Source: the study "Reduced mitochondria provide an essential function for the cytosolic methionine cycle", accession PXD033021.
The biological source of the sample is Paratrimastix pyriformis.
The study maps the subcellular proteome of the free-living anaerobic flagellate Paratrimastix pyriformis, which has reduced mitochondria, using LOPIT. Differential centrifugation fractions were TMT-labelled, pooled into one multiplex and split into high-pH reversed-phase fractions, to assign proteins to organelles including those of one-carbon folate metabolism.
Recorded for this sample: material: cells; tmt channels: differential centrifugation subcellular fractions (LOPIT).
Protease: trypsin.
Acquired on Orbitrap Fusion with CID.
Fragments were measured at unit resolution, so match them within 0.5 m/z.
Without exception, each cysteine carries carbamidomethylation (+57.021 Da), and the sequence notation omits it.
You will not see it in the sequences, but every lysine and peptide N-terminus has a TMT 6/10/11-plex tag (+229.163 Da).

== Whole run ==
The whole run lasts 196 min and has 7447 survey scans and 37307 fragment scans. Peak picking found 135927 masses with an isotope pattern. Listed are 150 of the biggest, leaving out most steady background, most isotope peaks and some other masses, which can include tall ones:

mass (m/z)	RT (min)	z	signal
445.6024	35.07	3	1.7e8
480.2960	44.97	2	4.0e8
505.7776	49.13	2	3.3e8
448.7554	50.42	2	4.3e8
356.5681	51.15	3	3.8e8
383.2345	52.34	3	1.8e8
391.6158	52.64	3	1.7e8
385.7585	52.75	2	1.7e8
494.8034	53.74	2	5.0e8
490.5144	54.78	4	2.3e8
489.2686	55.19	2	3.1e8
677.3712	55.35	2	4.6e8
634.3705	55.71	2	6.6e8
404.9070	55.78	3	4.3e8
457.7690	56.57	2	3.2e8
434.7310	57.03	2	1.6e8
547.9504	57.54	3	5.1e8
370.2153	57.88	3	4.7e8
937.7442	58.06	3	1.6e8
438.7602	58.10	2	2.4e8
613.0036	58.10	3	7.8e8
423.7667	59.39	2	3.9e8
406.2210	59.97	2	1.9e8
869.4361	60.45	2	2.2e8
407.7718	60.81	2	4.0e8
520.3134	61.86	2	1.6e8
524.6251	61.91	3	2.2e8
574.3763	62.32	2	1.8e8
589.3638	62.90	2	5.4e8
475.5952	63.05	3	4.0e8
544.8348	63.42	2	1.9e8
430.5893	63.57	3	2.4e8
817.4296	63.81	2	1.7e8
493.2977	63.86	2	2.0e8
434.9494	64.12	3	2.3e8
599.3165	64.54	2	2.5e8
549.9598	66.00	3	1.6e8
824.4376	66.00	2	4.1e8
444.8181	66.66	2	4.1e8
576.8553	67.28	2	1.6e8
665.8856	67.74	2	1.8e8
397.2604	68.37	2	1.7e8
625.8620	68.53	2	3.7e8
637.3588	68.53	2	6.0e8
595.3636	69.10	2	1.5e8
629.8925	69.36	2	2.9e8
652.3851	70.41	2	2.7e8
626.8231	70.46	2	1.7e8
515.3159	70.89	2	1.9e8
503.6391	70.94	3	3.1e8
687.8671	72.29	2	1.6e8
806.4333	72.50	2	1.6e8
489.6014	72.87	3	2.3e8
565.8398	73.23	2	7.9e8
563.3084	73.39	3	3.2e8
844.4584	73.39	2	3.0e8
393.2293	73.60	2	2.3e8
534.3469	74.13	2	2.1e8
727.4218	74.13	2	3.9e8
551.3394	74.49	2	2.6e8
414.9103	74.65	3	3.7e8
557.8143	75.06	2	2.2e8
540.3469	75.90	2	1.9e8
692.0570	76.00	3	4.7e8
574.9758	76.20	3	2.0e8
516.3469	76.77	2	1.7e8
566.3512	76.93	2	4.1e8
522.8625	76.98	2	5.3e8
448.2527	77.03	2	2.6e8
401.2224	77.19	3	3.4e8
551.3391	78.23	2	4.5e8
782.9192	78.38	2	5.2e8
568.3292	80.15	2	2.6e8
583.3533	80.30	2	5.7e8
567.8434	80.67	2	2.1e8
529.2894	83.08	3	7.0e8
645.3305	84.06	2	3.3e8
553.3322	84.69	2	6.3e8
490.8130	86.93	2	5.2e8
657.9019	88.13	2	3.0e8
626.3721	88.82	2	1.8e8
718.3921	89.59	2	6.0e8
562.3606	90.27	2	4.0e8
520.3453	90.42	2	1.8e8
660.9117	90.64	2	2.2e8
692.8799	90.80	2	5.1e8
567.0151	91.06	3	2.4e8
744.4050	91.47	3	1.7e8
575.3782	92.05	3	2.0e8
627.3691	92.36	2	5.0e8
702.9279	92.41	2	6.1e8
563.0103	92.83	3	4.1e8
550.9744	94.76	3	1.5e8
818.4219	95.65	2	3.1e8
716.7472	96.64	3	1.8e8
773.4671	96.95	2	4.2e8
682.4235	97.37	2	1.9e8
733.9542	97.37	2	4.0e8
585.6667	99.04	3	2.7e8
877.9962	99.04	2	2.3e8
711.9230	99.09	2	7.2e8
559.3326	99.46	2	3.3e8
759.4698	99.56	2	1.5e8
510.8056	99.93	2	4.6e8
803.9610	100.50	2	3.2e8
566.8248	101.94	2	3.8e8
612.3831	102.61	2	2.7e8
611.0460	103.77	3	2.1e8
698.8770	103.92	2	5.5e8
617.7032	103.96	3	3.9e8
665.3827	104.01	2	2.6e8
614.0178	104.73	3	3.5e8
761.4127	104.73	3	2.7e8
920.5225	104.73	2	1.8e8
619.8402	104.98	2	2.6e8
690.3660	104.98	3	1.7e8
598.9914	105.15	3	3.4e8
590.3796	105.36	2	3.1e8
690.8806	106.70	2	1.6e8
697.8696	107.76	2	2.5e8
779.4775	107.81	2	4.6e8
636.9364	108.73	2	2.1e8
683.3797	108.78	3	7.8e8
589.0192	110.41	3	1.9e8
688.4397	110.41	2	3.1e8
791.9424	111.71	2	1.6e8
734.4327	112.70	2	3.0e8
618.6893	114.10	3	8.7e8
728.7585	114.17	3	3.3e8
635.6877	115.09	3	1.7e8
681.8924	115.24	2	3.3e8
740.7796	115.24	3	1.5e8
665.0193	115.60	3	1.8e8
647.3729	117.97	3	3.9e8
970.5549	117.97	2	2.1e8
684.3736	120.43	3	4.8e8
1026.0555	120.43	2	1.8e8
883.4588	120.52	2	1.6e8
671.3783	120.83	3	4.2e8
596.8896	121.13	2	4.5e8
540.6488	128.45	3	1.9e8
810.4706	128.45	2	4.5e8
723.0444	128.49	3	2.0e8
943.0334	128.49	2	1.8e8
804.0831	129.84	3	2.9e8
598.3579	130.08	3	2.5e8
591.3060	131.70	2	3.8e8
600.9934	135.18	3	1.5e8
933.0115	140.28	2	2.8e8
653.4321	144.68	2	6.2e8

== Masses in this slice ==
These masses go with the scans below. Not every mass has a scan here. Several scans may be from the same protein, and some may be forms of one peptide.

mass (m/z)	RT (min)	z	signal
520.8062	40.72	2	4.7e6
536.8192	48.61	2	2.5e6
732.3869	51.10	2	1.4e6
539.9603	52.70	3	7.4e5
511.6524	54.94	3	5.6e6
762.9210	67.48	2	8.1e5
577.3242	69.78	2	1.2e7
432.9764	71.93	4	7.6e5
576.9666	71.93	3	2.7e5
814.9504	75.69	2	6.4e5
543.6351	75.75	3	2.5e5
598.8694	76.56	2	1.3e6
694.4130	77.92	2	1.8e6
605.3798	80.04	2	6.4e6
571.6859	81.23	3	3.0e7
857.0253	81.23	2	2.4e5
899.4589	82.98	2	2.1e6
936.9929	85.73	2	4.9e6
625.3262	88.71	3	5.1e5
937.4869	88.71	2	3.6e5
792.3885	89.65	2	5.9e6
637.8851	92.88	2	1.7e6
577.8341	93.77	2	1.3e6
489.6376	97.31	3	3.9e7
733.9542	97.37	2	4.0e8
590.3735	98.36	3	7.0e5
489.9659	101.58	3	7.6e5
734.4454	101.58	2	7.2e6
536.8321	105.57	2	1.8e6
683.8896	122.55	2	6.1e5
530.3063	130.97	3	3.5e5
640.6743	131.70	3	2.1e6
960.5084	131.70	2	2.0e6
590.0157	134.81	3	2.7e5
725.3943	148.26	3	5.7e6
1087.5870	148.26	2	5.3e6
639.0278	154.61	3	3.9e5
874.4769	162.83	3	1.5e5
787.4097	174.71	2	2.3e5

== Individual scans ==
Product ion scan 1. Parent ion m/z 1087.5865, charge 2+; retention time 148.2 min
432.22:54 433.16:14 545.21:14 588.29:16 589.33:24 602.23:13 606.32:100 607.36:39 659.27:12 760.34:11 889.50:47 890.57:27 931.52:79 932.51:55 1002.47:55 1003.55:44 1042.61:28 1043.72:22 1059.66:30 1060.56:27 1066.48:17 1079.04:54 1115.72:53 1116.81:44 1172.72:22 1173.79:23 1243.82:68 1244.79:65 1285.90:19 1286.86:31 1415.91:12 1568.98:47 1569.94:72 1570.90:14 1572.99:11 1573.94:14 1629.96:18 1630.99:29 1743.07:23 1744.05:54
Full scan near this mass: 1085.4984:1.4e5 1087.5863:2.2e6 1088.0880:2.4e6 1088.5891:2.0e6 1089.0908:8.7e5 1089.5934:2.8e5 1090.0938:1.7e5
Rank 1: SDLGGTELIQPLDQVFGR
Probability correct: 0.99
Also possible: none in contention
Source protein: Vault protein inter-alpha-trypsin domain (PAPYR_5583, A0ABQ8ULP1)
Assigned peaks: 432.22 [b2] | 433.16 [b2 13C] | 545.21 [b3] | 588.29 [y5-18] | 589.33 [y5-17] | 602.23 [b4] | 606.32 [y5] | 607.36 [y5 13C] | 659.27 [b5] | 760.34 [b6] | 889.50 [b7] | 890.57 [b7 13C] | 931.52 [y8] | 932.51 [y8 13C] | 1002.47 [b8] | 1003.55 [b8 13C] | 1042.61 [y9-17] | 1043.72 [y9-17 13C] | 1059.66 [y9] | 1079.04 [parent-18^2] | 1115.72 [b9] | 1116.81 [b9 13C] | 1172.72 [y10] | 1243.82 [b10] | 1244.79 [b10 13C] | 1285.90 [y11] | 1568.98 [b13] | 1572.99 [y14] | 1629.96 [y15] | 1743.07 [y16]

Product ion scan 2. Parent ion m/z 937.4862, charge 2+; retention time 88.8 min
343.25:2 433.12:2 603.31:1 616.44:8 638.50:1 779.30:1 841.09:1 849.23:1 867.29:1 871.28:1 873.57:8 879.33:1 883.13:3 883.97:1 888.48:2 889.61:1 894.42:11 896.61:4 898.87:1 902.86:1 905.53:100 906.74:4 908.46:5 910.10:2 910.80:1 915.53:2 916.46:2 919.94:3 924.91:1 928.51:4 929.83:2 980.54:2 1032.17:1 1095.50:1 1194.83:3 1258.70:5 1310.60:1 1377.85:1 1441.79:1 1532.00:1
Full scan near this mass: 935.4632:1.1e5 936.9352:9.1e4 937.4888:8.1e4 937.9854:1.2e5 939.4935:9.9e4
Rank 1: LTGDYDTM(ox)Q(deam)VAGK
Probability correct: 0.98
Also possible: none in contention
Source protein: 60S ribosomal protein L25 (PAPYR_9730, A0ABQ8UET1)
Assigned peaks: 433.12 [y2] | 616.44 [b4] | 894.42 [b6] | 928.51 [parent-18^2] | 980.54 [y7] | 1258.70 [y9]

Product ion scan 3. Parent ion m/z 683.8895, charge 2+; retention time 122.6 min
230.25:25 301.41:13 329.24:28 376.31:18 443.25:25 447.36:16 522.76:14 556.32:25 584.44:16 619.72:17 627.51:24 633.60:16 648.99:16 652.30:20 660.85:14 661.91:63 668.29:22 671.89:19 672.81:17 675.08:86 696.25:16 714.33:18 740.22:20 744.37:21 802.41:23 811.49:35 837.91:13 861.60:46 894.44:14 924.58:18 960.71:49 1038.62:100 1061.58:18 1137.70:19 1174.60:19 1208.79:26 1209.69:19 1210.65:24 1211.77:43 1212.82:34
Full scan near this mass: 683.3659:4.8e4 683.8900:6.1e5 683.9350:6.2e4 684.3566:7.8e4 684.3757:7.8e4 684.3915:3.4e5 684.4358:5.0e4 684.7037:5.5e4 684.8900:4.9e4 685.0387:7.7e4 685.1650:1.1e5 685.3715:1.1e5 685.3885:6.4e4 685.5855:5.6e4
Rank 1: VNLASFVTMR
Probability correct: 0.99
Also possible: none in contention
Source protein: Uncharacterized protein (PAPYR_6410, A0ABQ8UFI7)
Assigned peaks: 301.41 [a1] | 329.24 [b1] | 443.25 [b2] | 556.32 [b3] | 627.51 [b4] | 675.08 [parent-18^2] | 714.33 [b5] | 740.22 [y6] | 811.49 [y7] | 861.60 [b6] | 924.58 [y8] | 960.71 [b7] | 1038.62 [y9] | 1061.58 [b8] | 1174.60 [b9-18]

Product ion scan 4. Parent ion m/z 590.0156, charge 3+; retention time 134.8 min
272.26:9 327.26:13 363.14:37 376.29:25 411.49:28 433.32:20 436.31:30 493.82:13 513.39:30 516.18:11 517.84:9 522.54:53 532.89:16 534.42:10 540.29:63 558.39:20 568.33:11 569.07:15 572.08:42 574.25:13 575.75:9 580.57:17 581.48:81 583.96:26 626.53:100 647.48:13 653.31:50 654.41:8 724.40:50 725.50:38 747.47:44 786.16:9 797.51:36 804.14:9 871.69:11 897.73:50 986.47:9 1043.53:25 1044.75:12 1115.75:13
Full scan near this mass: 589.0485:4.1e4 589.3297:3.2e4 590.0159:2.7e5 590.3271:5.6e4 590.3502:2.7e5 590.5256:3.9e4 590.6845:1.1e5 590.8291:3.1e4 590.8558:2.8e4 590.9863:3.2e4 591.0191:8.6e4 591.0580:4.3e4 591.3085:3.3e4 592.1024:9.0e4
Rank 1: LAVLVGDFALEHVR
Probability correct: 0.99
Also possible: none in contention
Source protein: Uncharacterized protein (PAPYR_7665, A0ABQ8UCE4)
Assigned peaks: 327.26 [y5^2] | 436.31 [y7^2] | 493.82 [y8^2] | 513.39 [b3] | 522.54 [y9^2] | 540.29 [y4] | 558.39 [b9^2] | 572.08 [y10^2] | 626.53 [b4] | 653.31 [y5] | 654.41 [y5 13C] | 724.40 [y6] | 797.51 [b13^2] | 986.47 [y8] | 1043.53 [y9] | 1115.75 [b9]

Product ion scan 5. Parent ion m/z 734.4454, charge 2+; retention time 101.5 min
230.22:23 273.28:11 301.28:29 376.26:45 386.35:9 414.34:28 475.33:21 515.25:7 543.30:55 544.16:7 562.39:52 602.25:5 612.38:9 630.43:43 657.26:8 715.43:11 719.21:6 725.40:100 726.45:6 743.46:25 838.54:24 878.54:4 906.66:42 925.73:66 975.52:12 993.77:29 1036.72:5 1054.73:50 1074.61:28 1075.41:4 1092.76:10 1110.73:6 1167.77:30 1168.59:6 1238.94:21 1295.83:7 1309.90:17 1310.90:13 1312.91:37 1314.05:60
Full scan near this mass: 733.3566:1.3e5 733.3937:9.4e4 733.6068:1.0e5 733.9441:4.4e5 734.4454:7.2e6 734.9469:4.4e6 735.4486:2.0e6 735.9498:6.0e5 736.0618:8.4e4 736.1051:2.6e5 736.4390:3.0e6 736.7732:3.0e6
Rank 1: AIQ(deam)SLYSVK
Probability correct: 0.99
Also possible: none in contention
Source protein: 60S ribosomal protein L25 (PAPYR_9730, A0ABQ8UET1)
Assigned peaks: 273.28 [a1] | 301.28 [b1] | 376.26 [y1] | 386.35 [a2] | 414.34 [b2] | 475.33 [y2] | 515.25 [a3] | 543.30 [b3] | 544.16 [b3 13C] | 562.39 [y3] | 612.38 [b4-18] | 630.43 [b4] | 715.43 [a5] | 743.46 [b5] | 838.54 [y5] | 878.54 [a6] | 906.66 [b6] | 925.73 [y6] | 975.52 [b7-18] | 993.77 [b7] | 1036.72 [y7-18] | 1054.73 [y7] | 1074.61 [b8-18] | 1092.76 [b8] | 1167.77 [y8] | 1168.59 [y8 13C]

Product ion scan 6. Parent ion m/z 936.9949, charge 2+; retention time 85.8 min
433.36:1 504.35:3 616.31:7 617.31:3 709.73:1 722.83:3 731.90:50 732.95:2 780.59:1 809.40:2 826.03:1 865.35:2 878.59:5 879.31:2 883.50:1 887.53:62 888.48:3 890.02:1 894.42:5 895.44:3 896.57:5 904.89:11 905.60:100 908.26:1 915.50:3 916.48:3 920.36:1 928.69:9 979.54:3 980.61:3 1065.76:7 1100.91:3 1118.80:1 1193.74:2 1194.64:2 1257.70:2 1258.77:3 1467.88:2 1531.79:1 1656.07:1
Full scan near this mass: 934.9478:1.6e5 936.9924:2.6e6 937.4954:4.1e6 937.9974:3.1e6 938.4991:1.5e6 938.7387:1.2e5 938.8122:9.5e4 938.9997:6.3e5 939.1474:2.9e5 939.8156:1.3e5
Against scan 2, the neutral mass is about 0.98 Da lighter. Recurring here: that scan's b4, b6 and y2.
Rank 1: LTGDYDTM(ox)QVAGK
Probability correct: 0.99
Also possible: none in contention
Source protein: 60S ribosomal protein L25 (PAPYR_9730, A0ABQ8UET1)
Assigned peaks: 433.36 [y2] | 504.35 [y3] | 616.31 [b4] | 617.31 [b4 13C] | 878.59 [y6] | 894.42 [b6] | 895.44 [b6 13C] | 979.54 [y7] | 1257.70 [y9]

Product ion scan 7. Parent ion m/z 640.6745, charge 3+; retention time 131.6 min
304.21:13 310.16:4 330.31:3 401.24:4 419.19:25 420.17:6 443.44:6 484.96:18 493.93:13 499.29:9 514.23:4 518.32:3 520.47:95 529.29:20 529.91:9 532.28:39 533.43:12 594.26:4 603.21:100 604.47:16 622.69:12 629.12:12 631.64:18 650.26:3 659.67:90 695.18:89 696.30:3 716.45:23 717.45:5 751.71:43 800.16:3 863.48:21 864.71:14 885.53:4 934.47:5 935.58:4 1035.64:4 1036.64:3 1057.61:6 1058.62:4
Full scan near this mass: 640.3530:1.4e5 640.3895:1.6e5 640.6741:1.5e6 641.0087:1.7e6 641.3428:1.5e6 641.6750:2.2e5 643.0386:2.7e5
Rank 1: GLVCPETAFLAIDER
Probability correct: 0.99
Also possible: none in contention
Source protein: Vault protein inter-alpha-trypsin domain (PAPYR_5583, A0ABQ8ULP1)
Assigned peaks: 304.21 [y2] | 401.24 [y3-18] | 419.19 [y3] | 420.17 [y3 13C] | 484.96 [b7-18^2] | 493.93 [b7^2] | 499.29 [b3] | 514.23 [y4-18] | 518.32 [y9^2] | 520.47 [b8-18^2] | 529.29 [b8^2] | 532.28 [y4] | 533.43 [y4 13C] | 603.21 [y5 or b9^2] | 631.64 [y11^2] | 659.67 [b10^2] | 695.18 [b11^2] | 716.45 [y6] | 717.45 [y6 13C] | 751.71 [b12^2] | 800.16 [b13-18^2] | 863.48 [y7] | 885.53 [b6] | 934.47 [y8] | 935.58 [y8 13C] | 1035.64 [y9] | 1036.64 [y9 13C] | 1057.61 [b8] | 1058.62 [b8 13C]

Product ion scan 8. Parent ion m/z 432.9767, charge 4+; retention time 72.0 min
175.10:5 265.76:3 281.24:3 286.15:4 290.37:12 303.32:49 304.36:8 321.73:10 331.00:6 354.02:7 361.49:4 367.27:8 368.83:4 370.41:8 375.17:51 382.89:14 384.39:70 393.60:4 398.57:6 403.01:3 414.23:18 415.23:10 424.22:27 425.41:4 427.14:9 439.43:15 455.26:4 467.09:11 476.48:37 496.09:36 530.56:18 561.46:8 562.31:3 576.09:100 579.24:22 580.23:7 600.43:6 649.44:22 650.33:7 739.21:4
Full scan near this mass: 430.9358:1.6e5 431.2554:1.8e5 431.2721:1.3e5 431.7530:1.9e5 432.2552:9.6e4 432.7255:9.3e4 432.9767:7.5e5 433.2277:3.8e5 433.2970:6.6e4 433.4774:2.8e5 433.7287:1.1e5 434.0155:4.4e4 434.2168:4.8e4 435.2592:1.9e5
Rank 1: HYPHLLCFEQR
Probability correct: 0.99
Also possible: none in contention
Source protein: VPS13-like middle region domain-containing protein (PAPYR_8520, A0ABQ8UDX8)
Assigned peaks: 175.10 [y1] | 265.76 [b2^2] | 286.15 [y2-17] | 290.37 [y4^2] | 303.32 [y2] | 367.27 [b1] | 370.41 [y5^2] | 382.89 [b4^2] | 384.39 [b7^3] | 414.23 [y3-18] | 427.14 [y6^2] | 439.43 [b5^2] | 476.48 [b9^3] | 496.09 [b6^2] | 530.56 [b2] | 561.46 [y4-18] | 576.09 [b7^2] | 579.24 [y4] | 580.23 [y4 13C] | 600.43 [y9^2] | 649.44 [b8^2] | 739.21 [y5]

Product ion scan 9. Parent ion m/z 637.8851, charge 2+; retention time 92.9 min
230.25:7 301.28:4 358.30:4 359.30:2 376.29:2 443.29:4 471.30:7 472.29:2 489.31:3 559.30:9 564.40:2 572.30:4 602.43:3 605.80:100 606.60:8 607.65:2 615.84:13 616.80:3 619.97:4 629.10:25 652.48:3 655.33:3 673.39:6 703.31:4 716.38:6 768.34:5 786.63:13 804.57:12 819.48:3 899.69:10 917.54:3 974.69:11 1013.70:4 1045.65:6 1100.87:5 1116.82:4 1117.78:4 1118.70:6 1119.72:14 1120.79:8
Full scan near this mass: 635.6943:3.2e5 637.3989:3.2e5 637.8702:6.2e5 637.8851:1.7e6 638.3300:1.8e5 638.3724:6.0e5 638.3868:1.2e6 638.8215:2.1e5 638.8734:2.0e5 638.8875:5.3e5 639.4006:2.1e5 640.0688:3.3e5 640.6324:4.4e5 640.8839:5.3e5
Rank 1: AGITTILNSR
Probability correct: 0.99
Also possible: none in contention
Source protein: DNA replication licensing factor MCM5 (PAPYR_8296, A0ABQ8UGL9)
Assigned peaks: 301.28 [b1] | 376.29 [y3] | 443.29 [a3] | 489.31 [y4] | 572.30 [b4] | 602.43 [y5] | 629.10 [parent-18^2] | 655.33 [b5-18] | 673.39 [b5] | 786.63 [b6] | 804.57 [y7] | 899.69 [b7] | 917.54 [y8] | 974.69 [y9] | 1013.70 [b8] | 1100.87 [b9]

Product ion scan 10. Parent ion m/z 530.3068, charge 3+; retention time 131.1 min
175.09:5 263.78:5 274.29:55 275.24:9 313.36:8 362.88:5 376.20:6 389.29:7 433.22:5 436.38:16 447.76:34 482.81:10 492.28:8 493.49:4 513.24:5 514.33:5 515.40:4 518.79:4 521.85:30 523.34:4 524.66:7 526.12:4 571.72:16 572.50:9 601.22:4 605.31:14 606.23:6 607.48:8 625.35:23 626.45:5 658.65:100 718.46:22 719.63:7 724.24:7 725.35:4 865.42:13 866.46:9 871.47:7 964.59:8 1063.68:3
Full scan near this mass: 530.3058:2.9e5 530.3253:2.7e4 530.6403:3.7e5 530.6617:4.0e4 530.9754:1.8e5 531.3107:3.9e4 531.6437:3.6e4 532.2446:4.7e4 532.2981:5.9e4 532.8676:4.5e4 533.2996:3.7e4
Rank 1: FDLIFVVHDVR
Probability correct: 0.99
Also possible: none in contention
Source protein: DNA replication licensing factor MCM5 (PAPYR_8296, A0ABQ8UGL9)
Assigned peaks: 175.09 [y1] | 263.78 [y4^2] | 274.29 [y2] | 313.36 [y5^2] | 362.88 [y6^2] | 389.29 [y3] | 433.22 [b5^2] | 436.38 [y7^2] | 482.81 [b6^2] | 492.28 [b2] | 523.34 [b7-18^2] | 605.31 [b3] | 606.23 [b3 13C] | 625.35 [y5] | 626.45 [y5 13C] | 658.65 [b9^2] | 718.46 [b4] | 719.63 [b4 13C] | 865.42 [b5] | 866.46 [b5 13C] | 871.47 [y7] | 964.59 [b6] | 1063.68 [b7]

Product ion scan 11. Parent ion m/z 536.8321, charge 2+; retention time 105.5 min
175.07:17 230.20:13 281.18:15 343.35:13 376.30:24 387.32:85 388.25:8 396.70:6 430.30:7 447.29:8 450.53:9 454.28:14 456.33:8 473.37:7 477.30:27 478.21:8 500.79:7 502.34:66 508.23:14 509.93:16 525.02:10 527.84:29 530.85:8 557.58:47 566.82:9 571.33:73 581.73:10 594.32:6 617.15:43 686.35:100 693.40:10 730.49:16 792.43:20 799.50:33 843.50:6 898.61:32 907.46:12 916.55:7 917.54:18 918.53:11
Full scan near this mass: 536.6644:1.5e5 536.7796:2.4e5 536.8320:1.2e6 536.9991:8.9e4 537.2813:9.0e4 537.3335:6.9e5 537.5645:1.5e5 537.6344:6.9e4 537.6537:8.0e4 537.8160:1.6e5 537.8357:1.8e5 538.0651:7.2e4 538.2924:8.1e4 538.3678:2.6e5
Rank 1: LIDDLVR
Probability correct: 0.99
Also possible: none in contention
Source protein: DNA replication licensing factor MCM5 (PAPYR_8296, A0ABQ8UGL9)
Assigned peaks: 175.07 [y1] | 343.35 [b1] | 387.32 [y3] | 388.25 [y3 13C] | 456.33 [b2] | 502.34 [y4] | 527.84 [parent-18^2] | 571.33 [b3] | 617.15 [y5] | 686.35 [b4] | 730.49 [y6] | 799.50 [b5] | 898.61 [b6]

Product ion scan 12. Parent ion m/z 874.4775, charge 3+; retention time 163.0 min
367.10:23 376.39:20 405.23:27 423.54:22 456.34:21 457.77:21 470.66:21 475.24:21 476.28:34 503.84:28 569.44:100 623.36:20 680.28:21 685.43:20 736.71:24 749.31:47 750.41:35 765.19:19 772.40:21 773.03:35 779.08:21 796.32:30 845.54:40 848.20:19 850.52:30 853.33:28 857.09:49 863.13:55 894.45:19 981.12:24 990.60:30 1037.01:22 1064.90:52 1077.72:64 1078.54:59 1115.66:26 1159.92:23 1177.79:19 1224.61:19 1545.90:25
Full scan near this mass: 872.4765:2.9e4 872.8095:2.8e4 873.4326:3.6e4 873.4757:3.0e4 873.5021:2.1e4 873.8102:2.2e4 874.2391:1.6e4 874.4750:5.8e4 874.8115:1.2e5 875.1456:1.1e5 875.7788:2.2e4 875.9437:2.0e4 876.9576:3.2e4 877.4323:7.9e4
Rank 1: LLLPGPDAAPALSADIQSWATER
Probability correct: 0.90
Also possible: none in contention
Source protein: CBL-interacting serine/threonine-protein kinase 15 (PAPYR_2777, A0ABQ8UP48)
Assigned peaks: 405.23 [y3] | 456.34 [b2] | 476.28 [y4] | 503.84 [b8^2] | 569.44 [b3] | 623.36 [b11^2 or y11-18^2] | 749.31 [y6] | 773.03 [y14^2] | 990.60 [y8] | 1064.90 [b19-18^2] | 1077.72 [b9] | 1159.92 [b21^2] | 1224.61 [b22^2]

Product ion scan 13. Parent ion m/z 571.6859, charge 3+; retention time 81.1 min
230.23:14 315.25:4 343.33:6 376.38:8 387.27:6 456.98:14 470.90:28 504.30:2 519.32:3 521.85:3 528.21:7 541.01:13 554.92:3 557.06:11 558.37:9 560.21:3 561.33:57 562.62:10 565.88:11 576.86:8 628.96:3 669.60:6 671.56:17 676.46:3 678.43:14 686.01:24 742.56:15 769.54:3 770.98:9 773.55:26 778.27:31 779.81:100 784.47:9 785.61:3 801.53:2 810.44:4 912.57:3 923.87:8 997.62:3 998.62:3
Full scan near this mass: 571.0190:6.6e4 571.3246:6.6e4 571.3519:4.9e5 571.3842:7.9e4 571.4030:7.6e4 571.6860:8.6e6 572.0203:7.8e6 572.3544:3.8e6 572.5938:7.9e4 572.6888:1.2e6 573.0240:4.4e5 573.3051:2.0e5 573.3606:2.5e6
Rank 1: INTLIRPDGQK
Probability correct: 0.99
Also possible: none in contention
Source protein: 60S ribosomal protein L25 (PAPYR_9730, A0ABQ8UET1)
Assigned peaks: 315.25 [a1] | 343.33 [b1] | 376.38 [y1] | 387.27 [y5^2] | 470.90 [b6^2] | 504.30 [y2] | 519.32 [b7^2] | 521.85 [y7^2] | 558.37 [b3] | 561.33 [y3] | 565.88 [parent-18^3] | 576.86 [b8^2] | 628.96 [y9^2] | 669.60 [b10^2] | 671.56 [b4] | 676.46 [y4] | 686.01 [y10^2] | 773.55 [y5] | 784.47 [b5] | 785.61 [b5 13C]

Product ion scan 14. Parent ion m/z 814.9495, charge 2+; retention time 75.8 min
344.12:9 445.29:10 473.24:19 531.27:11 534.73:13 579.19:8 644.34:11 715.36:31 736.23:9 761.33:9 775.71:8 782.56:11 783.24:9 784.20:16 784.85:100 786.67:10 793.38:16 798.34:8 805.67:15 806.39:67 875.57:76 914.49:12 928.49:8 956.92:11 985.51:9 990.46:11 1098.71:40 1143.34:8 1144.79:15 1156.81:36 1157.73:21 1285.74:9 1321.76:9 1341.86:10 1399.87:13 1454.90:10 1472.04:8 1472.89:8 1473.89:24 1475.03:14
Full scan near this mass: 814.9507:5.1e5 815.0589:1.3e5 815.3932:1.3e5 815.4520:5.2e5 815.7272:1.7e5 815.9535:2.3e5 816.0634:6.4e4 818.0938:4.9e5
Rank 1: NEGNAVNTGAIALR
Probability correct: 0.98
Also possible: none in contention
Source protein: DNA replication licensing factor MCM5 (PAPYR_8296, A0ABQ8UGL9)
Assigned peaks: 344.12 [b1] | 445.29 [a2] | 473.24 [b2] | 579.19 [y12^2] | 644.34 [b4] | 715.36 [b5] | 786.67 [a6] | 798.34 [y8-17] | 806.39 [parent-18^2] | 914.49 [y9] | 928.49 [b7] | 985.51 [y10] | 1156.81 [y12] | 1285.74 [y13] | 1341.86 [b12] | 1454.90 [b13]

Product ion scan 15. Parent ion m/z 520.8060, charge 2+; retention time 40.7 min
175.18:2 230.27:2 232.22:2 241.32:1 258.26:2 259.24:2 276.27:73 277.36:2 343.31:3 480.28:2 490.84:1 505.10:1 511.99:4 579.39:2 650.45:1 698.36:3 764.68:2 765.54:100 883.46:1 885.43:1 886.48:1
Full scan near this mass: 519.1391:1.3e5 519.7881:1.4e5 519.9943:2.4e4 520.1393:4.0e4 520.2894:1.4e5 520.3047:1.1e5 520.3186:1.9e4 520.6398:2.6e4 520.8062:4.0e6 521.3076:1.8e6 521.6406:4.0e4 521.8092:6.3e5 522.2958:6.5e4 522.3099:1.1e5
Rank 1: LHVADTR
Probability correct: 0.95
Also possible: none in contention
Source protein: Vault protein inter-alpha-trypsin domain (PAPYR_5583, A0ABQ8ULP1)
Assigned peaks: 175.18 [y1] | 259.24 [y2-17] | 276.27 [y2] | 343.31 [b1] | 511.99 [parent-18^2] | 579.39 [b3] | 650.45 [b4] | 698.36 [y6] | 765.54 [b5]

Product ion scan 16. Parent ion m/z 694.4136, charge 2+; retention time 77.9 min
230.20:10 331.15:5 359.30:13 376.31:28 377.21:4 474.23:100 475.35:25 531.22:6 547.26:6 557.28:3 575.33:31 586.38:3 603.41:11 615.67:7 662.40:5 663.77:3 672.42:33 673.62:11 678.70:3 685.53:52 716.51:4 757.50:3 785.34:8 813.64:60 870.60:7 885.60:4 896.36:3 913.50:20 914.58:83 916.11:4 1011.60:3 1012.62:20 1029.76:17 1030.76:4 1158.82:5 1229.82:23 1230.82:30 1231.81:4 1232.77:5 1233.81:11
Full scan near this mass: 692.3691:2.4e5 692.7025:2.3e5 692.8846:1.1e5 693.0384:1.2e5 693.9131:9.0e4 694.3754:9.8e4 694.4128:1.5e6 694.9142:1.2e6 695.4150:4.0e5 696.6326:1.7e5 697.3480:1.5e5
Rank 1: EDTPLQVK
Probability correct: 0.99
Also possible: none in contention
Source protein: Ion-transporting P-type ATPase (PAPYR_935, A0ABQ8UT67)
Assigned peaks: 331.15 [a1] | 359.30 [b1 or y1-17] | 376.31 [y1] | 377.21 [y1 13C] | 474.23 [b2] | 475.35 [y2] | 547.26 [a3] | 557.28 [b3-18] | 575.33 [b3] | 586.38 [y3-17] | 603.41 [y3] | 672.42 [b4] | 685.53 [parent-18^2] | 716.51 [y4] | 757.50 [a5] | 785.34 [b5] | 813.64 [y5] | 885.60 [a6] | 896.36 [b6-17] | 913.50 [b6] | 914.58 [y6] | 1011.60 [y7-18] | 1012.62 [b7] | 1029.76 [y7] | 1030.76 [y7 13C]

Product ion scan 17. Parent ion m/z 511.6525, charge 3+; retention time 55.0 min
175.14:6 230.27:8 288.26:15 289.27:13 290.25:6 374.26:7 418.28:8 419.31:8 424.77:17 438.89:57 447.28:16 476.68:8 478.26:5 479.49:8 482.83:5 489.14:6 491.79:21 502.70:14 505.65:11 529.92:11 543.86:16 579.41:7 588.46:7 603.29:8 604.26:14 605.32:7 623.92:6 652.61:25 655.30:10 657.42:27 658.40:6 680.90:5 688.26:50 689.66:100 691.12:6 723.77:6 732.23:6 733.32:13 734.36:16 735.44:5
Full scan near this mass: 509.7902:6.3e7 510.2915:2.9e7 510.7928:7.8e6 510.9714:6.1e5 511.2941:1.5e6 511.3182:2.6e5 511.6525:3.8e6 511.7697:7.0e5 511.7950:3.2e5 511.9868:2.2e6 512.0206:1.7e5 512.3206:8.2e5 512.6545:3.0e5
Rank 1: CKEPIAK
Probability correct: 0.45
Also possible: none in contention
Source protein: Poly polymerase and DNA-ligase zn-finger region family protein (PAPYR_144, A0ABQ8UUZ7), if the peptide is right
Assigned peaks: 374.26 [b2^2] | 438.89 [b3^2] | 447.28 [y2] | 505.65 [parent-18^3] | 543.86 [b5^2] | 579.41 [b6^2] | 657.42 [y4] | 658.40 [y4 13C]

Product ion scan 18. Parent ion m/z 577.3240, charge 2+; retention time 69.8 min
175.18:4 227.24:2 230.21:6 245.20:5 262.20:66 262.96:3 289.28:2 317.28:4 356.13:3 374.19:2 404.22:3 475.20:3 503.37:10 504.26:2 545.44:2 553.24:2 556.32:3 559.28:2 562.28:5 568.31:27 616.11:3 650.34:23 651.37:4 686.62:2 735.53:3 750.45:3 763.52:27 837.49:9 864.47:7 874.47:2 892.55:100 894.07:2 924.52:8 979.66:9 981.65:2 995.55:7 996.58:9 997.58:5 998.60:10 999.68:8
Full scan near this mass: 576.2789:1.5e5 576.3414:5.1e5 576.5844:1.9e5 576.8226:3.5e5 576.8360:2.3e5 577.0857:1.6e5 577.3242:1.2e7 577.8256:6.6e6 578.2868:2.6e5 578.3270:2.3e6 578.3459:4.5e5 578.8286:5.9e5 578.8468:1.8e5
Rank 1: SSVFIESR
Probability correct: 0.99
Also possible: none in contention
Source protein: Vault protein inter-alpha-trypsin domain (PAPYR_5583, A0ABQ8ULP1)
Assigned peaks: 175.18 [y1] | 245.20 [y2-17] | 262.20 [y2] | 289.28 [a1] | 317.28 [b1] | 374.19 [y3-17] | 404.22 [b2] | 503.37 [b3] | 568.31 [parent-18^2] | 650.34 [b4] | 735.53 [a5] | 750.45 [y6] | 763.52 [b5] | 837.49 [y7] | 864.47 [a6] | 892.55 [b6] | 979.66 [b7]

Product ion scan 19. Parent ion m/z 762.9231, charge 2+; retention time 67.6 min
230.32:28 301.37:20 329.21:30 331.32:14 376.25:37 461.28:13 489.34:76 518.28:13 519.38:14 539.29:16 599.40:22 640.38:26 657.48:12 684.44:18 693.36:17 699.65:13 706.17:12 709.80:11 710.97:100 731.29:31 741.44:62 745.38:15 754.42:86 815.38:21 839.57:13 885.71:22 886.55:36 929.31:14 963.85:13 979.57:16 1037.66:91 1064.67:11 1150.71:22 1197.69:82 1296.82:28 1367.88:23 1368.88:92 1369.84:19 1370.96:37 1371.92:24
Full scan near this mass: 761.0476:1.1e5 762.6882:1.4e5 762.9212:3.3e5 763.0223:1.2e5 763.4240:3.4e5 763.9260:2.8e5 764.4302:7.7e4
Rank 1: no peptide assigned

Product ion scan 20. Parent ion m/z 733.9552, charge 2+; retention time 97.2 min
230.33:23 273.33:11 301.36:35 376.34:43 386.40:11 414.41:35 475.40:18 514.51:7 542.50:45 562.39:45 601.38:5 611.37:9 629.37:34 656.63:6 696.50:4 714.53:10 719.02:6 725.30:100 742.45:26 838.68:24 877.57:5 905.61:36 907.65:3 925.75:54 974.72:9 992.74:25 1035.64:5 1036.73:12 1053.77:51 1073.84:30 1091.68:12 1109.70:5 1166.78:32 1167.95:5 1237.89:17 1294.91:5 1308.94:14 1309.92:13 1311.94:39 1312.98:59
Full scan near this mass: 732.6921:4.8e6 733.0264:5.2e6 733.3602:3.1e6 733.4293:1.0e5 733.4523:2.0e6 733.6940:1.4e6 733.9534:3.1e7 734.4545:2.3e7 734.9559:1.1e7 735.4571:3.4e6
Compared with scan 5, this peptide measures about 0.98 Da lighter. Shared peaks include scan 5's b1, b2, y1, y2, y3, y5 and y6.
Rank 1: AIQSLYSVK
Probability correct: 0.99
Also possible: none in contention
Source protein: 60S ribosomal protein L25 (PAPYR_9730, A0ABQ8UET1)
Assigned peaks: 273.33 [a1] | 301.36 [b1] | 376.34 [y1] | 386.40 [a2] | 414.41 [b2] | 475.40 [y2] | 514.51 [a3] | 542.50 [b3] | 562.39 [y3] | 601.38 [a4] | 611.37 [b4-18] | 629.37 [b4] | 714.53 [a5] | 725.30 [parent-18^2] | 742.45 [b5] | 838.68 [y5] | 877.57 [a6] | 905.61 [b6] | 907.65 [y6-18] | 925.75 [y6] | 974.72 [b7-18] | 992.74 [b7] | 1035.64 [y7-18] | 1036.73 [y7-17] | 1053.77 [y7] | 1073.84 [b8-18] | 1091.68 [b8] | 1166.78 [y8] | 1167.95 [y8 13C]

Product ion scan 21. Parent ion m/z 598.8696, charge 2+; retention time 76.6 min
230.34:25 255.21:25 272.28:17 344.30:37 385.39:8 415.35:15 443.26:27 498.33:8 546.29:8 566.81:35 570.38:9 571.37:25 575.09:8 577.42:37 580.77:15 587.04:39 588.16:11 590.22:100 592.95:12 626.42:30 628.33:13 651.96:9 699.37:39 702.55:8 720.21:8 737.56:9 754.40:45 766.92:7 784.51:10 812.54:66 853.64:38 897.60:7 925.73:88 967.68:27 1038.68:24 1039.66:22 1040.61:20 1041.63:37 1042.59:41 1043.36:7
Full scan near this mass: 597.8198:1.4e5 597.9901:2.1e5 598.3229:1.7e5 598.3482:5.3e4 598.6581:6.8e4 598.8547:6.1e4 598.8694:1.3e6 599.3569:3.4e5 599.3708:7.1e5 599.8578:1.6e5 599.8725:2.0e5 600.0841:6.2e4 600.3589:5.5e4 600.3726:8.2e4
Rank 1: NVQGALLPR
Probability correct: 0.99
Also possible: none in contention
Source protein: Uncharacterized protein (PAPYR_6410, A0ABQ8UFI7)
Assigned peaks: 255.21 [y2-17] | 272.28 [y2] | 344.30 [b1] | 385.39 [y3] | 415.35 [a2] | 443.26 [b2] | 498.33 [y4] | 571.37 [b3] | 590.22 [parent-18^2] | 626.42 [y6] | 628.33 [b4] | 699.37 [b5] | 754.40 [y7] | 784.51 [a6] | 812.54 [b6] | 853.64 [y8] | 897.60 [a7] | 925.73 [b7]

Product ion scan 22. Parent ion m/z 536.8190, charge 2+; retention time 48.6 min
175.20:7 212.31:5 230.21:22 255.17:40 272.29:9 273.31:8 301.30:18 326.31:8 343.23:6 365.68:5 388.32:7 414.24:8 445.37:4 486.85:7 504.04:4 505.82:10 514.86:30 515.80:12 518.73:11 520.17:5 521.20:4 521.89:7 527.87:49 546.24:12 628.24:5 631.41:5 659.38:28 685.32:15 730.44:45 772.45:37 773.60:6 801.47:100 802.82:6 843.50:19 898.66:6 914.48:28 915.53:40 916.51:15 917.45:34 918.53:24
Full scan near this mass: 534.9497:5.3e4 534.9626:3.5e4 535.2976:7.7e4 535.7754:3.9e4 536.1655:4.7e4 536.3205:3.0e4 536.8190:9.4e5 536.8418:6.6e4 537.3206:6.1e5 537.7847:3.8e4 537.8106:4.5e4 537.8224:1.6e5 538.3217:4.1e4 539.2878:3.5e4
Rank 1: ASGTLAAPR
Probability correct: 0.99
Also possible: none in contention
Source protein: VPS13-like middle region domain-containing protein (PAPYR_8520, A0ABQ8UDX8)
Assigned peaks: 175.20 [y1] | 255.17 [y2-17] | 272.29 [y2] | 301.30 [b1] | 343.23 [y3] | 388.32 [b2] | 414.24 [y4] | 445.37 [b3] | 527.87 [parent-18^2] | 546.24 [b4] | 628.24 [y6] | 631.41 [a5] | 659.38 [b5] | 685.32 [y7] | 730.44 [b6] | 772.45 [y8] | 773.60 [y8 13C] | 801.47 [b7] | 898.66 [b8]

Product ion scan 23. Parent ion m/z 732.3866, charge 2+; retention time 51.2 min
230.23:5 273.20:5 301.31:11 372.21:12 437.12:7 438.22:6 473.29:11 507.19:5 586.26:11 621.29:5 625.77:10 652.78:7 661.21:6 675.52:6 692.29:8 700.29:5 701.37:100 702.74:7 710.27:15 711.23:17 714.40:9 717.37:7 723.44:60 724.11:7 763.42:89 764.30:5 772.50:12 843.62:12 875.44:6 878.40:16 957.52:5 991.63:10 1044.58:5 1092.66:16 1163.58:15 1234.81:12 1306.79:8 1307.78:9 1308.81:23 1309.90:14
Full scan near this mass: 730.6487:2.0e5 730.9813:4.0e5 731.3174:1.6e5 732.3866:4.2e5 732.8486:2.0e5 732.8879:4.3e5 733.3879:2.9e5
Rank 1: AATLDAANSSGTR
Probability correct: 0.99
Also possible: none in contention
Source protein: DNA replication licensing factor MCM5 (PAPYR_8296, A0ABQ8UGL9)
Assigned peaks: 273.20 [a1] | 301.31 [b1] | 372.21 [b2] | 473.29 [b3] | 507.19 [y5] | 586.26 [b4] | 621.29 [y6] | 692.29 [y7] | 701.37 [b5] | 723.44 [parent-18^2] | 763.42 [y8] | 764.30 [y8 13C] | 772.50 [b6] | 843.62 [b7] | 878.40 [y9] | 957.52 [b8] | 991.63 [y10] | 1044.58 [b9] | 1092.66 [y11] | 1163.58 [y12]

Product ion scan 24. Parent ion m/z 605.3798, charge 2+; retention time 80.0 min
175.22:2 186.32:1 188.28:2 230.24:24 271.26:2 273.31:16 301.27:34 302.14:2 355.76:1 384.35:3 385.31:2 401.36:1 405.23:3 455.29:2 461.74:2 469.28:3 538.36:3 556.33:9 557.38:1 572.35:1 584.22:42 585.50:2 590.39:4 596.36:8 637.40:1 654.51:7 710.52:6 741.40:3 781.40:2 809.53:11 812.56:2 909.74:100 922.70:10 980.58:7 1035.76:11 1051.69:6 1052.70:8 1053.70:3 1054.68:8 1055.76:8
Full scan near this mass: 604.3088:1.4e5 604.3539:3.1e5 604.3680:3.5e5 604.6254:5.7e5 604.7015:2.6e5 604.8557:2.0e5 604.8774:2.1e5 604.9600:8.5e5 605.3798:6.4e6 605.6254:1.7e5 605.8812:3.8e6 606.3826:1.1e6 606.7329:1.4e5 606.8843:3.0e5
Rank 1: APASPGVLIR
Probability correct: 0.99
Also possible: none in contention
Source protein: Vault protein inter-alpha-trypsin domain (PAPYR_5583, A0ABQ8ULP1)
Assigned peaks: 175.22 [y1] | 273.31 [a1] | 301.27 [b1] | 384.35 [y3-17] | 401.36 [y3] | 469.28 [b3] | 538.36 [b4-18] | 556.33 [b4] | 596.36 [parent-18^2] | 654.51 [y6] | 710.52 [b6] | 741.40 [y7] | 781.40 [a7] | 809.53 [b7] | 812.56 [y8] | 909.74 [y9] | 922.70 [b8] | 1035.76 [b9]

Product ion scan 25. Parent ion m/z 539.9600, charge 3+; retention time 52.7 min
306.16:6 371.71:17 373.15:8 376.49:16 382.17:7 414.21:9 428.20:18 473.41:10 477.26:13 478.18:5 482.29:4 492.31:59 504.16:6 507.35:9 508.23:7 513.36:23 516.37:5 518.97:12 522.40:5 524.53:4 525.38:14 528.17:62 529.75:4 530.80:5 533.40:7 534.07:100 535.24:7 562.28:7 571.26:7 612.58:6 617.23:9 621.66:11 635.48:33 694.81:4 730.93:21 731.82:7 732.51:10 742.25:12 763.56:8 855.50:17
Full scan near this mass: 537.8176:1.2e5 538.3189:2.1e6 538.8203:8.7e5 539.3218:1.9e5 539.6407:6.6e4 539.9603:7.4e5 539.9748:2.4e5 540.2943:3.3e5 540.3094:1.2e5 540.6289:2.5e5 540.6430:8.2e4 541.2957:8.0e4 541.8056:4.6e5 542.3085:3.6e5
Rank 1: DHEMIQTGTK
Probability correct: 0.99
Also possible: none in contention
Source protein: Poly polymerase and DNA-ligase zn-finger region family protein (PAPYR_144, A0ABQ8UUZ7)
Assigned peaks: 371.71 [b4^2] | 376.49 [y1] | 428.20 [b5^2] | 477.26 [y2] | 478.18 [y2 13C] | 482.29 [b2] | 492.31 [b6^2] | 516.37 [y3-18] | 571.26 [b8^2] | 635.48 [y4] | 742.25 [b4] | 763.56 [y5] | 855.50 [b5]

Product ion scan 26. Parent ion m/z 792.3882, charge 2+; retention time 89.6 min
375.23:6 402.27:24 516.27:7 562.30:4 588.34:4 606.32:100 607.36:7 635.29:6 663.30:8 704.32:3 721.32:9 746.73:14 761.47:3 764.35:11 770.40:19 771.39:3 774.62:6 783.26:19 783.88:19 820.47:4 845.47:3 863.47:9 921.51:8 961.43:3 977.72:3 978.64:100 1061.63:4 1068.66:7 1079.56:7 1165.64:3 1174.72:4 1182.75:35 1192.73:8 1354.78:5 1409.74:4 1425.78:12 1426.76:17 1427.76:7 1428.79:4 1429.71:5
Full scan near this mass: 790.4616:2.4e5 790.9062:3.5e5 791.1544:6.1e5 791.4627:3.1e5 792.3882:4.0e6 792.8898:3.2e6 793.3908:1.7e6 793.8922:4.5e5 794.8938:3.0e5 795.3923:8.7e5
Rank 1: GDNFTVDTLCGR
Probability correct: 0.99
Also possible: none in contention
Source protein: Phosphatidylserine decarboxylase (PAPYR_10208, A0ABQ8U6L2)
Assigned peaks: 375.23 [y3-17] | 402.27 [b2] | 516.27 [b3] | 588.34 [y5-18] | 606.32 [y5] | 607.36 [y5 13C] | 635.29 [a4] | 663.30 [b4] | 704.32 [y6-17] | 721.32 [y6] | 764.35 [b5] | 783.26 [parent-18^2] | 820.47 [y7] | 845.47 [b6-18] | 863.47 [b6] | 921.51 [y8] | 961.43 [b7-17] | 978.64 [b7] | 1061.63 [b8-18] | 1068.66 [y9] | 1079.56 [b8] | 1165.64 [y10-17] | 1174.72 [b9-18] | 1182.75 [y10] | 1192.73 [b9] | 1409.74 [b11]

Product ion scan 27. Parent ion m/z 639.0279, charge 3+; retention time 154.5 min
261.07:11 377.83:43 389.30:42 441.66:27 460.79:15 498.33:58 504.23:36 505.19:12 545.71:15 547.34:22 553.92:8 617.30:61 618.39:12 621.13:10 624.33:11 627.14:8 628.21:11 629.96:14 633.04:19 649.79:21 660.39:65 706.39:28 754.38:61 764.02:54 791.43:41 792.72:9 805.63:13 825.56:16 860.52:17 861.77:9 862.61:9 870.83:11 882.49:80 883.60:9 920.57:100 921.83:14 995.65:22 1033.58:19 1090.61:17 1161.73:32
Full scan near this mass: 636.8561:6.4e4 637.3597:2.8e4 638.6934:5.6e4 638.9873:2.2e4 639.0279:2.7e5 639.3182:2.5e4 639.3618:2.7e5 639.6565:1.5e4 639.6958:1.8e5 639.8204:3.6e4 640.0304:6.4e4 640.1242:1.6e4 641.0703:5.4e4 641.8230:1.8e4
Rank 1: LGFLMELGAHLDTIR
Probability correct: 0.99
Also possible: none in contention
Source protein: Vault protein inter-alpha-trypsin domain (PAPYR_5583, A0ABQ8ULP1)
Assigned peaks: 377.83 [y6^2] | 389.30 [y3] | 441.66 [y8^2] | 460.79 [b6^2] | 498.33 [y9^2] | 504.23 [y4] | 505.19 [y4 13C] | 545.71 [b8^2] | 547.34 [b3] | 553.92 [y10-18^2] | 617.30 [y5] | 618.39 [y5 13C] | 628.21 [y11^2] | 633.04 [parent-18^3] | 649.79 [b10^2] | 660.39 [b4] | 706.39 [b11^2] | 754.38 [y6] | 764.02 [b12^2] | 791.43 [b5] | 805.63 [b13-18^2] | 825.56 [y7] | 870.83 [b14^2] | 882.49 [y8] | 883.60 [y8 13C] | 920.57 [b6] | 995.65 [y9] | 1033.58 [b7] | 1090.61 [b8] | 1161.73 [b9]

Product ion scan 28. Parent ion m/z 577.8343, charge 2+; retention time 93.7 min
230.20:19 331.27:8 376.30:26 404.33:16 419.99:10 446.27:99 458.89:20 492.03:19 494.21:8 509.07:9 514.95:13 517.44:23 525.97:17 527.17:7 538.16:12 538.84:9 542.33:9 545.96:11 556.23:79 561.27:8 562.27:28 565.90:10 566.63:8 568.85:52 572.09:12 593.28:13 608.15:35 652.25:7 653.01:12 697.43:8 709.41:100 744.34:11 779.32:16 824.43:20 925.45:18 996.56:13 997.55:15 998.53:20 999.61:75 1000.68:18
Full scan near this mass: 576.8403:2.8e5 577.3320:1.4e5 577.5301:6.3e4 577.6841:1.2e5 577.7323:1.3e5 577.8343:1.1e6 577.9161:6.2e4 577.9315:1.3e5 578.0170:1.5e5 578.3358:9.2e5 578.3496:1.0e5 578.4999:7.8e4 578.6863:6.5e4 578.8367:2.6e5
Rank 1: unidentified

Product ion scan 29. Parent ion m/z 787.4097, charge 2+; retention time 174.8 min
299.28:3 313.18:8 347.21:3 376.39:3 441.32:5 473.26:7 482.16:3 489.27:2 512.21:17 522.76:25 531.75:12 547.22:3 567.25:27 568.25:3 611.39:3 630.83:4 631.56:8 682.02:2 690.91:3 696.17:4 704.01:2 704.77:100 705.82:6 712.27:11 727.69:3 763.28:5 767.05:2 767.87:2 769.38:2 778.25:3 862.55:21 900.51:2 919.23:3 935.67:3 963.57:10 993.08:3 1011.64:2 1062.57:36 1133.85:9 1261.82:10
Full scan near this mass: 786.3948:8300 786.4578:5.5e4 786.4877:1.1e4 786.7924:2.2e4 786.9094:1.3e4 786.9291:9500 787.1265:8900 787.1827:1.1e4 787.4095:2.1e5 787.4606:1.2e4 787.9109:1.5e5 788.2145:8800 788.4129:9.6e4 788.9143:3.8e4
Rank 1: DFAAEVTVAQFF
Probability correct: 0.99
Also possible: none in contention
Source protein: Vault protein inter-alpha-trypsin domain (PAPYR_5583, A0ABQ8ULP1)
Assigned peaks: 313.18 [y2] | 441.32 [y3] | 512.21 [y4] | 611.39 [y5] | 712.27 [y6] | 763.28 [b5] | 862.55 [b6] | 963.57 [b7] | 1011.64 [y9] | 1062.57 [b8] | 1133.85 [b9] | 1261.82 [b10]

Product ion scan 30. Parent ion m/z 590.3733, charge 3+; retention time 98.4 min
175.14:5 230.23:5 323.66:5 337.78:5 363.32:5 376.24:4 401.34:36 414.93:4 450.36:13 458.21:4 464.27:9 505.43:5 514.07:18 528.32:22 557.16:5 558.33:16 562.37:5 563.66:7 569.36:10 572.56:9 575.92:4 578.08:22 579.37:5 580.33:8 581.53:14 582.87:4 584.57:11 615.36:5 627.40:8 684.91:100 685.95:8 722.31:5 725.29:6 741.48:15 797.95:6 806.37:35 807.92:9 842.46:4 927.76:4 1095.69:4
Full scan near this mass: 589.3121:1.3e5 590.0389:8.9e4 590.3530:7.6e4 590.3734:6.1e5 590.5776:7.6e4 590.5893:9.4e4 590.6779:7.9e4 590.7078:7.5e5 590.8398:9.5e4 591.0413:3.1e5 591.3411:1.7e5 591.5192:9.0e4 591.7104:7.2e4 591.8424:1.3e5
Rank 1: KSPGVQVVDLLR
Probability correct: 0.99
Also possible: none in contention
Source protein: Ion-transporting P-type ATPase (PAPYR_935, A0ABQ8UT67)
Assigned peaks: 175.14 [y1] | 337.78 [b2^2] | 401.34 [y3] | 414.93 [b4^2] | 464.27 [b5^2] | 528.32 [b6^2] | 569.36 [b7-17^2 or b7-18^2] | 578.08 [b7^2] | 582.87 [y11-18^2] | 584.57 [parent-18^3] | 615.36 [y5] | 627.40 [b8^2] | 684.91 [b9^2] | 741.48 [b10^2] | 797.95 [b11^2] | 842.46 [y7] | 927.76 [b5] | 1095.69 [y10]

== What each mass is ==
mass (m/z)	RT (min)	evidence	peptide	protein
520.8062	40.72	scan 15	LHVADTR	Vault protein inter-alpha-trypsin domain (A0ABQ8ULP1)
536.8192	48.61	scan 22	ASGTLAAPR	VPS13-like middle region domain-containing protein (A0ABQ8UDX8)
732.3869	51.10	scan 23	AATLDAANSSGTR	DNA replication licensing factor MCM5 (A0ABQ8UGL9)
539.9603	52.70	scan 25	DHEMIQTGTK	Poly polymerase and DNA-ligase zn-finger region family protein (A0ABQ8UUZ7)
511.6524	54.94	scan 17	CKEPIAK (only a guess)	Poly polymerase and DNA-ligase zn-finger region family protein (A0ABQ8UUZ7), if the peptide is right
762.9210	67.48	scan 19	unknown	-
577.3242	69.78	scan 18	SSVFIESR	Vault protein inter-alpha-trypsin domain (A0ABQ8ULP1)
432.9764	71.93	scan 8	HYPHLLCFEQR	VPS13-like middle region domain-containing protein (A0ABQ8UDX8)
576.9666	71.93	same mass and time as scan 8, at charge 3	HYPHLLCFEQR	VPS13-like middle region domain-containing protein (A0ABQ8UDX8)
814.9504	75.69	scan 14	NEGNAVNTGAIALR	DNA replication licensing factor MCM5 (A0ABQ8UGL9)
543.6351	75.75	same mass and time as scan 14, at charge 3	NEGNAVNTGAIALR	DNA replication licensing factor MCM5 (A0ABQ8UGL9)
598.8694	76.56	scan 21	NVQGALLPR	Uncharacterized protein (A0ABQ8UFI7)
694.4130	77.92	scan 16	EDTPLQVK	Ion-transporting P-type ATPase (A0ABQ8UT67)
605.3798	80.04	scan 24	APASPGVLIR	Vault protein inter-alpha-trypsin domain (A0ABQ8ULP1)
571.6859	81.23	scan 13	INTLIRPDGQK	60S ribosomal protein L25 (A0ABQ8UET1)
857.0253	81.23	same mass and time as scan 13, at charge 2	INTLIRPDGQK	60S ribosomal protein L25 (A0ABQ8UET1)
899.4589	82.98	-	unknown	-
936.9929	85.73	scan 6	LTGDYDTM(ox)QVAGK	60S ribosomal protein L25 (A0ABQ8UET1)
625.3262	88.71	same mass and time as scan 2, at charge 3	LTGDYDTM(ox)Q(deam)VAGK	60S ribosomal protein L25 (A0ABQ8UET1)
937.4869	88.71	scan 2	LTGDYDTM(ox)Q(deam)VAGK	60S ribosomal protein L25 (A0ABQ8UET1)
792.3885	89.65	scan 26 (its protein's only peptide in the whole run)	GDNFTVDTLCGR	Phosphatidylserine decarboxylase (A0ABQ8U6L2) (rests on one peptide)
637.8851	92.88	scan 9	AGITTILNSR	DNA replication licensing factor MCM5 (A0ABQ8UGL9)
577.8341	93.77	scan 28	unknown	-
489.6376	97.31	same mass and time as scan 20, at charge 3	AIQSLYSVK	60S ribosomal protein L25 (A0ABQ8UET1)
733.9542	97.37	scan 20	AIQSLYSVK	60S ribosomal protein L25 (A0ABQ8UET1)
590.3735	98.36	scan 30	KSPGVQVVDLLR	Ion-transporting P-type ATPase (A0ABQ8UT67)
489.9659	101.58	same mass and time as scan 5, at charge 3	AIQ(deam)SLYSVK	60S ribosomal protein L25 (A0ABQ8UET1)
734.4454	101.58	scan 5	AIQ(deam)SLYSVK	60S ribosomal protein L25 (A0ABQ8UET1)
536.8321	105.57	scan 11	LIDDLVR	DNA replication licensing factor MCM5 (A0ABQ8UGL9)
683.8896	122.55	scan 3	VNLASFVTMR	Uncharacterized protein (A0ABQ8UFI7)
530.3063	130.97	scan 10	FDLIFVVHDVR	DNA replication licensing factor MCM5 (A0ABQ8UGL9)
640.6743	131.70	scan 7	GLVCPETAFLAIDER	Vault protein inter-alpha-trypsin domain (A0ABQ8ULP1)
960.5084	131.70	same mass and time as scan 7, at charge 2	GLVCPETAFLAIDER	Vault protein inter-alpha-trypsin domain (A0ABQ8ULP1)
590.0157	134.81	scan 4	LAVLVGDFALEHVR	Uncharacterized protein (A0ABQ8UCE4)
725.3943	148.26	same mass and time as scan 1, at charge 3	SDLGGTELIQPLDQVFGR	Vault protein inter-alpha-trypsin domain (A0ABQ8ULP1)
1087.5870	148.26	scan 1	SDLGGTELIQPLDQVFGR	Vault protein inter-alpha-trypsin domain (A0ABQ8ULP1)
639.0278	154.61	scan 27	LGFLMELGAHLDTIR	Vault protein inter-alpha-trypsin domain (A0ABQ8ULP1)
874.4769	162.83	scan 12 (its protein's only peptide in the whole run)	LLLPGPDAAPALSADIQSWATER	CBL-interacting serine/threonine-protein kinase 15 (A0ABQ8UP48) (rests on one peptide)
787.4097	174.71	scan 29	DFAAEVTVAQFF	Vault protein inter-alpha-trypsin domain (A0ABQ8ULP1)

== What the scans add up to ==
- Scans 1, 7, 15, 18, 24, 27 and 29: 7 peptides of Vault protein inter-alpha-trypsin domain (PAPYR_5583, A0ABQ8ULP1). These scans cover residues 33-52, 138-152, 197-206, 346-363, 393-399 and 517-531 of its 975 residues.
- Scans 2, 5, 6, 13 and 20: 3 peptides of 60S ribosomal protein L25 (PAPYR_9730, A0ABQ8UET1). These scans cover residues 86-94, 98-108 and 114-126 of its 130 residues.
- Scans 3 and 21: 2 peptides of Uncharacterized protein (PAPYR_6410, A0ABQ8UFI7). These scans cover residues 69-78 and 441-449 of its 731 residues.
- Scans 8 and 22: 2 peptides of VPS13-like middle region domain-containing protein (PAPYR_8520, A0ABQ8UDX8). These scans cover residues 447-457 and 1140-1148 of its 1712 residues.
- Scans 9, 10, 11, 14 and 23: 5 peptides of DNA replication licensing factor MCM5 (PAPYR_8296, A0ABQ8UGL9). These scans cover residues 57-70, 250-259, 293-303, 425-437 and 473-479 of its 891 residues.
- Scans 16 and 30: 2 peptides of Ion-transporting P-type ATPase (PAPYR_935, A0ABQ8UT67). These scans cover residues 309-316 and 1115-1126 of its 1281 residues.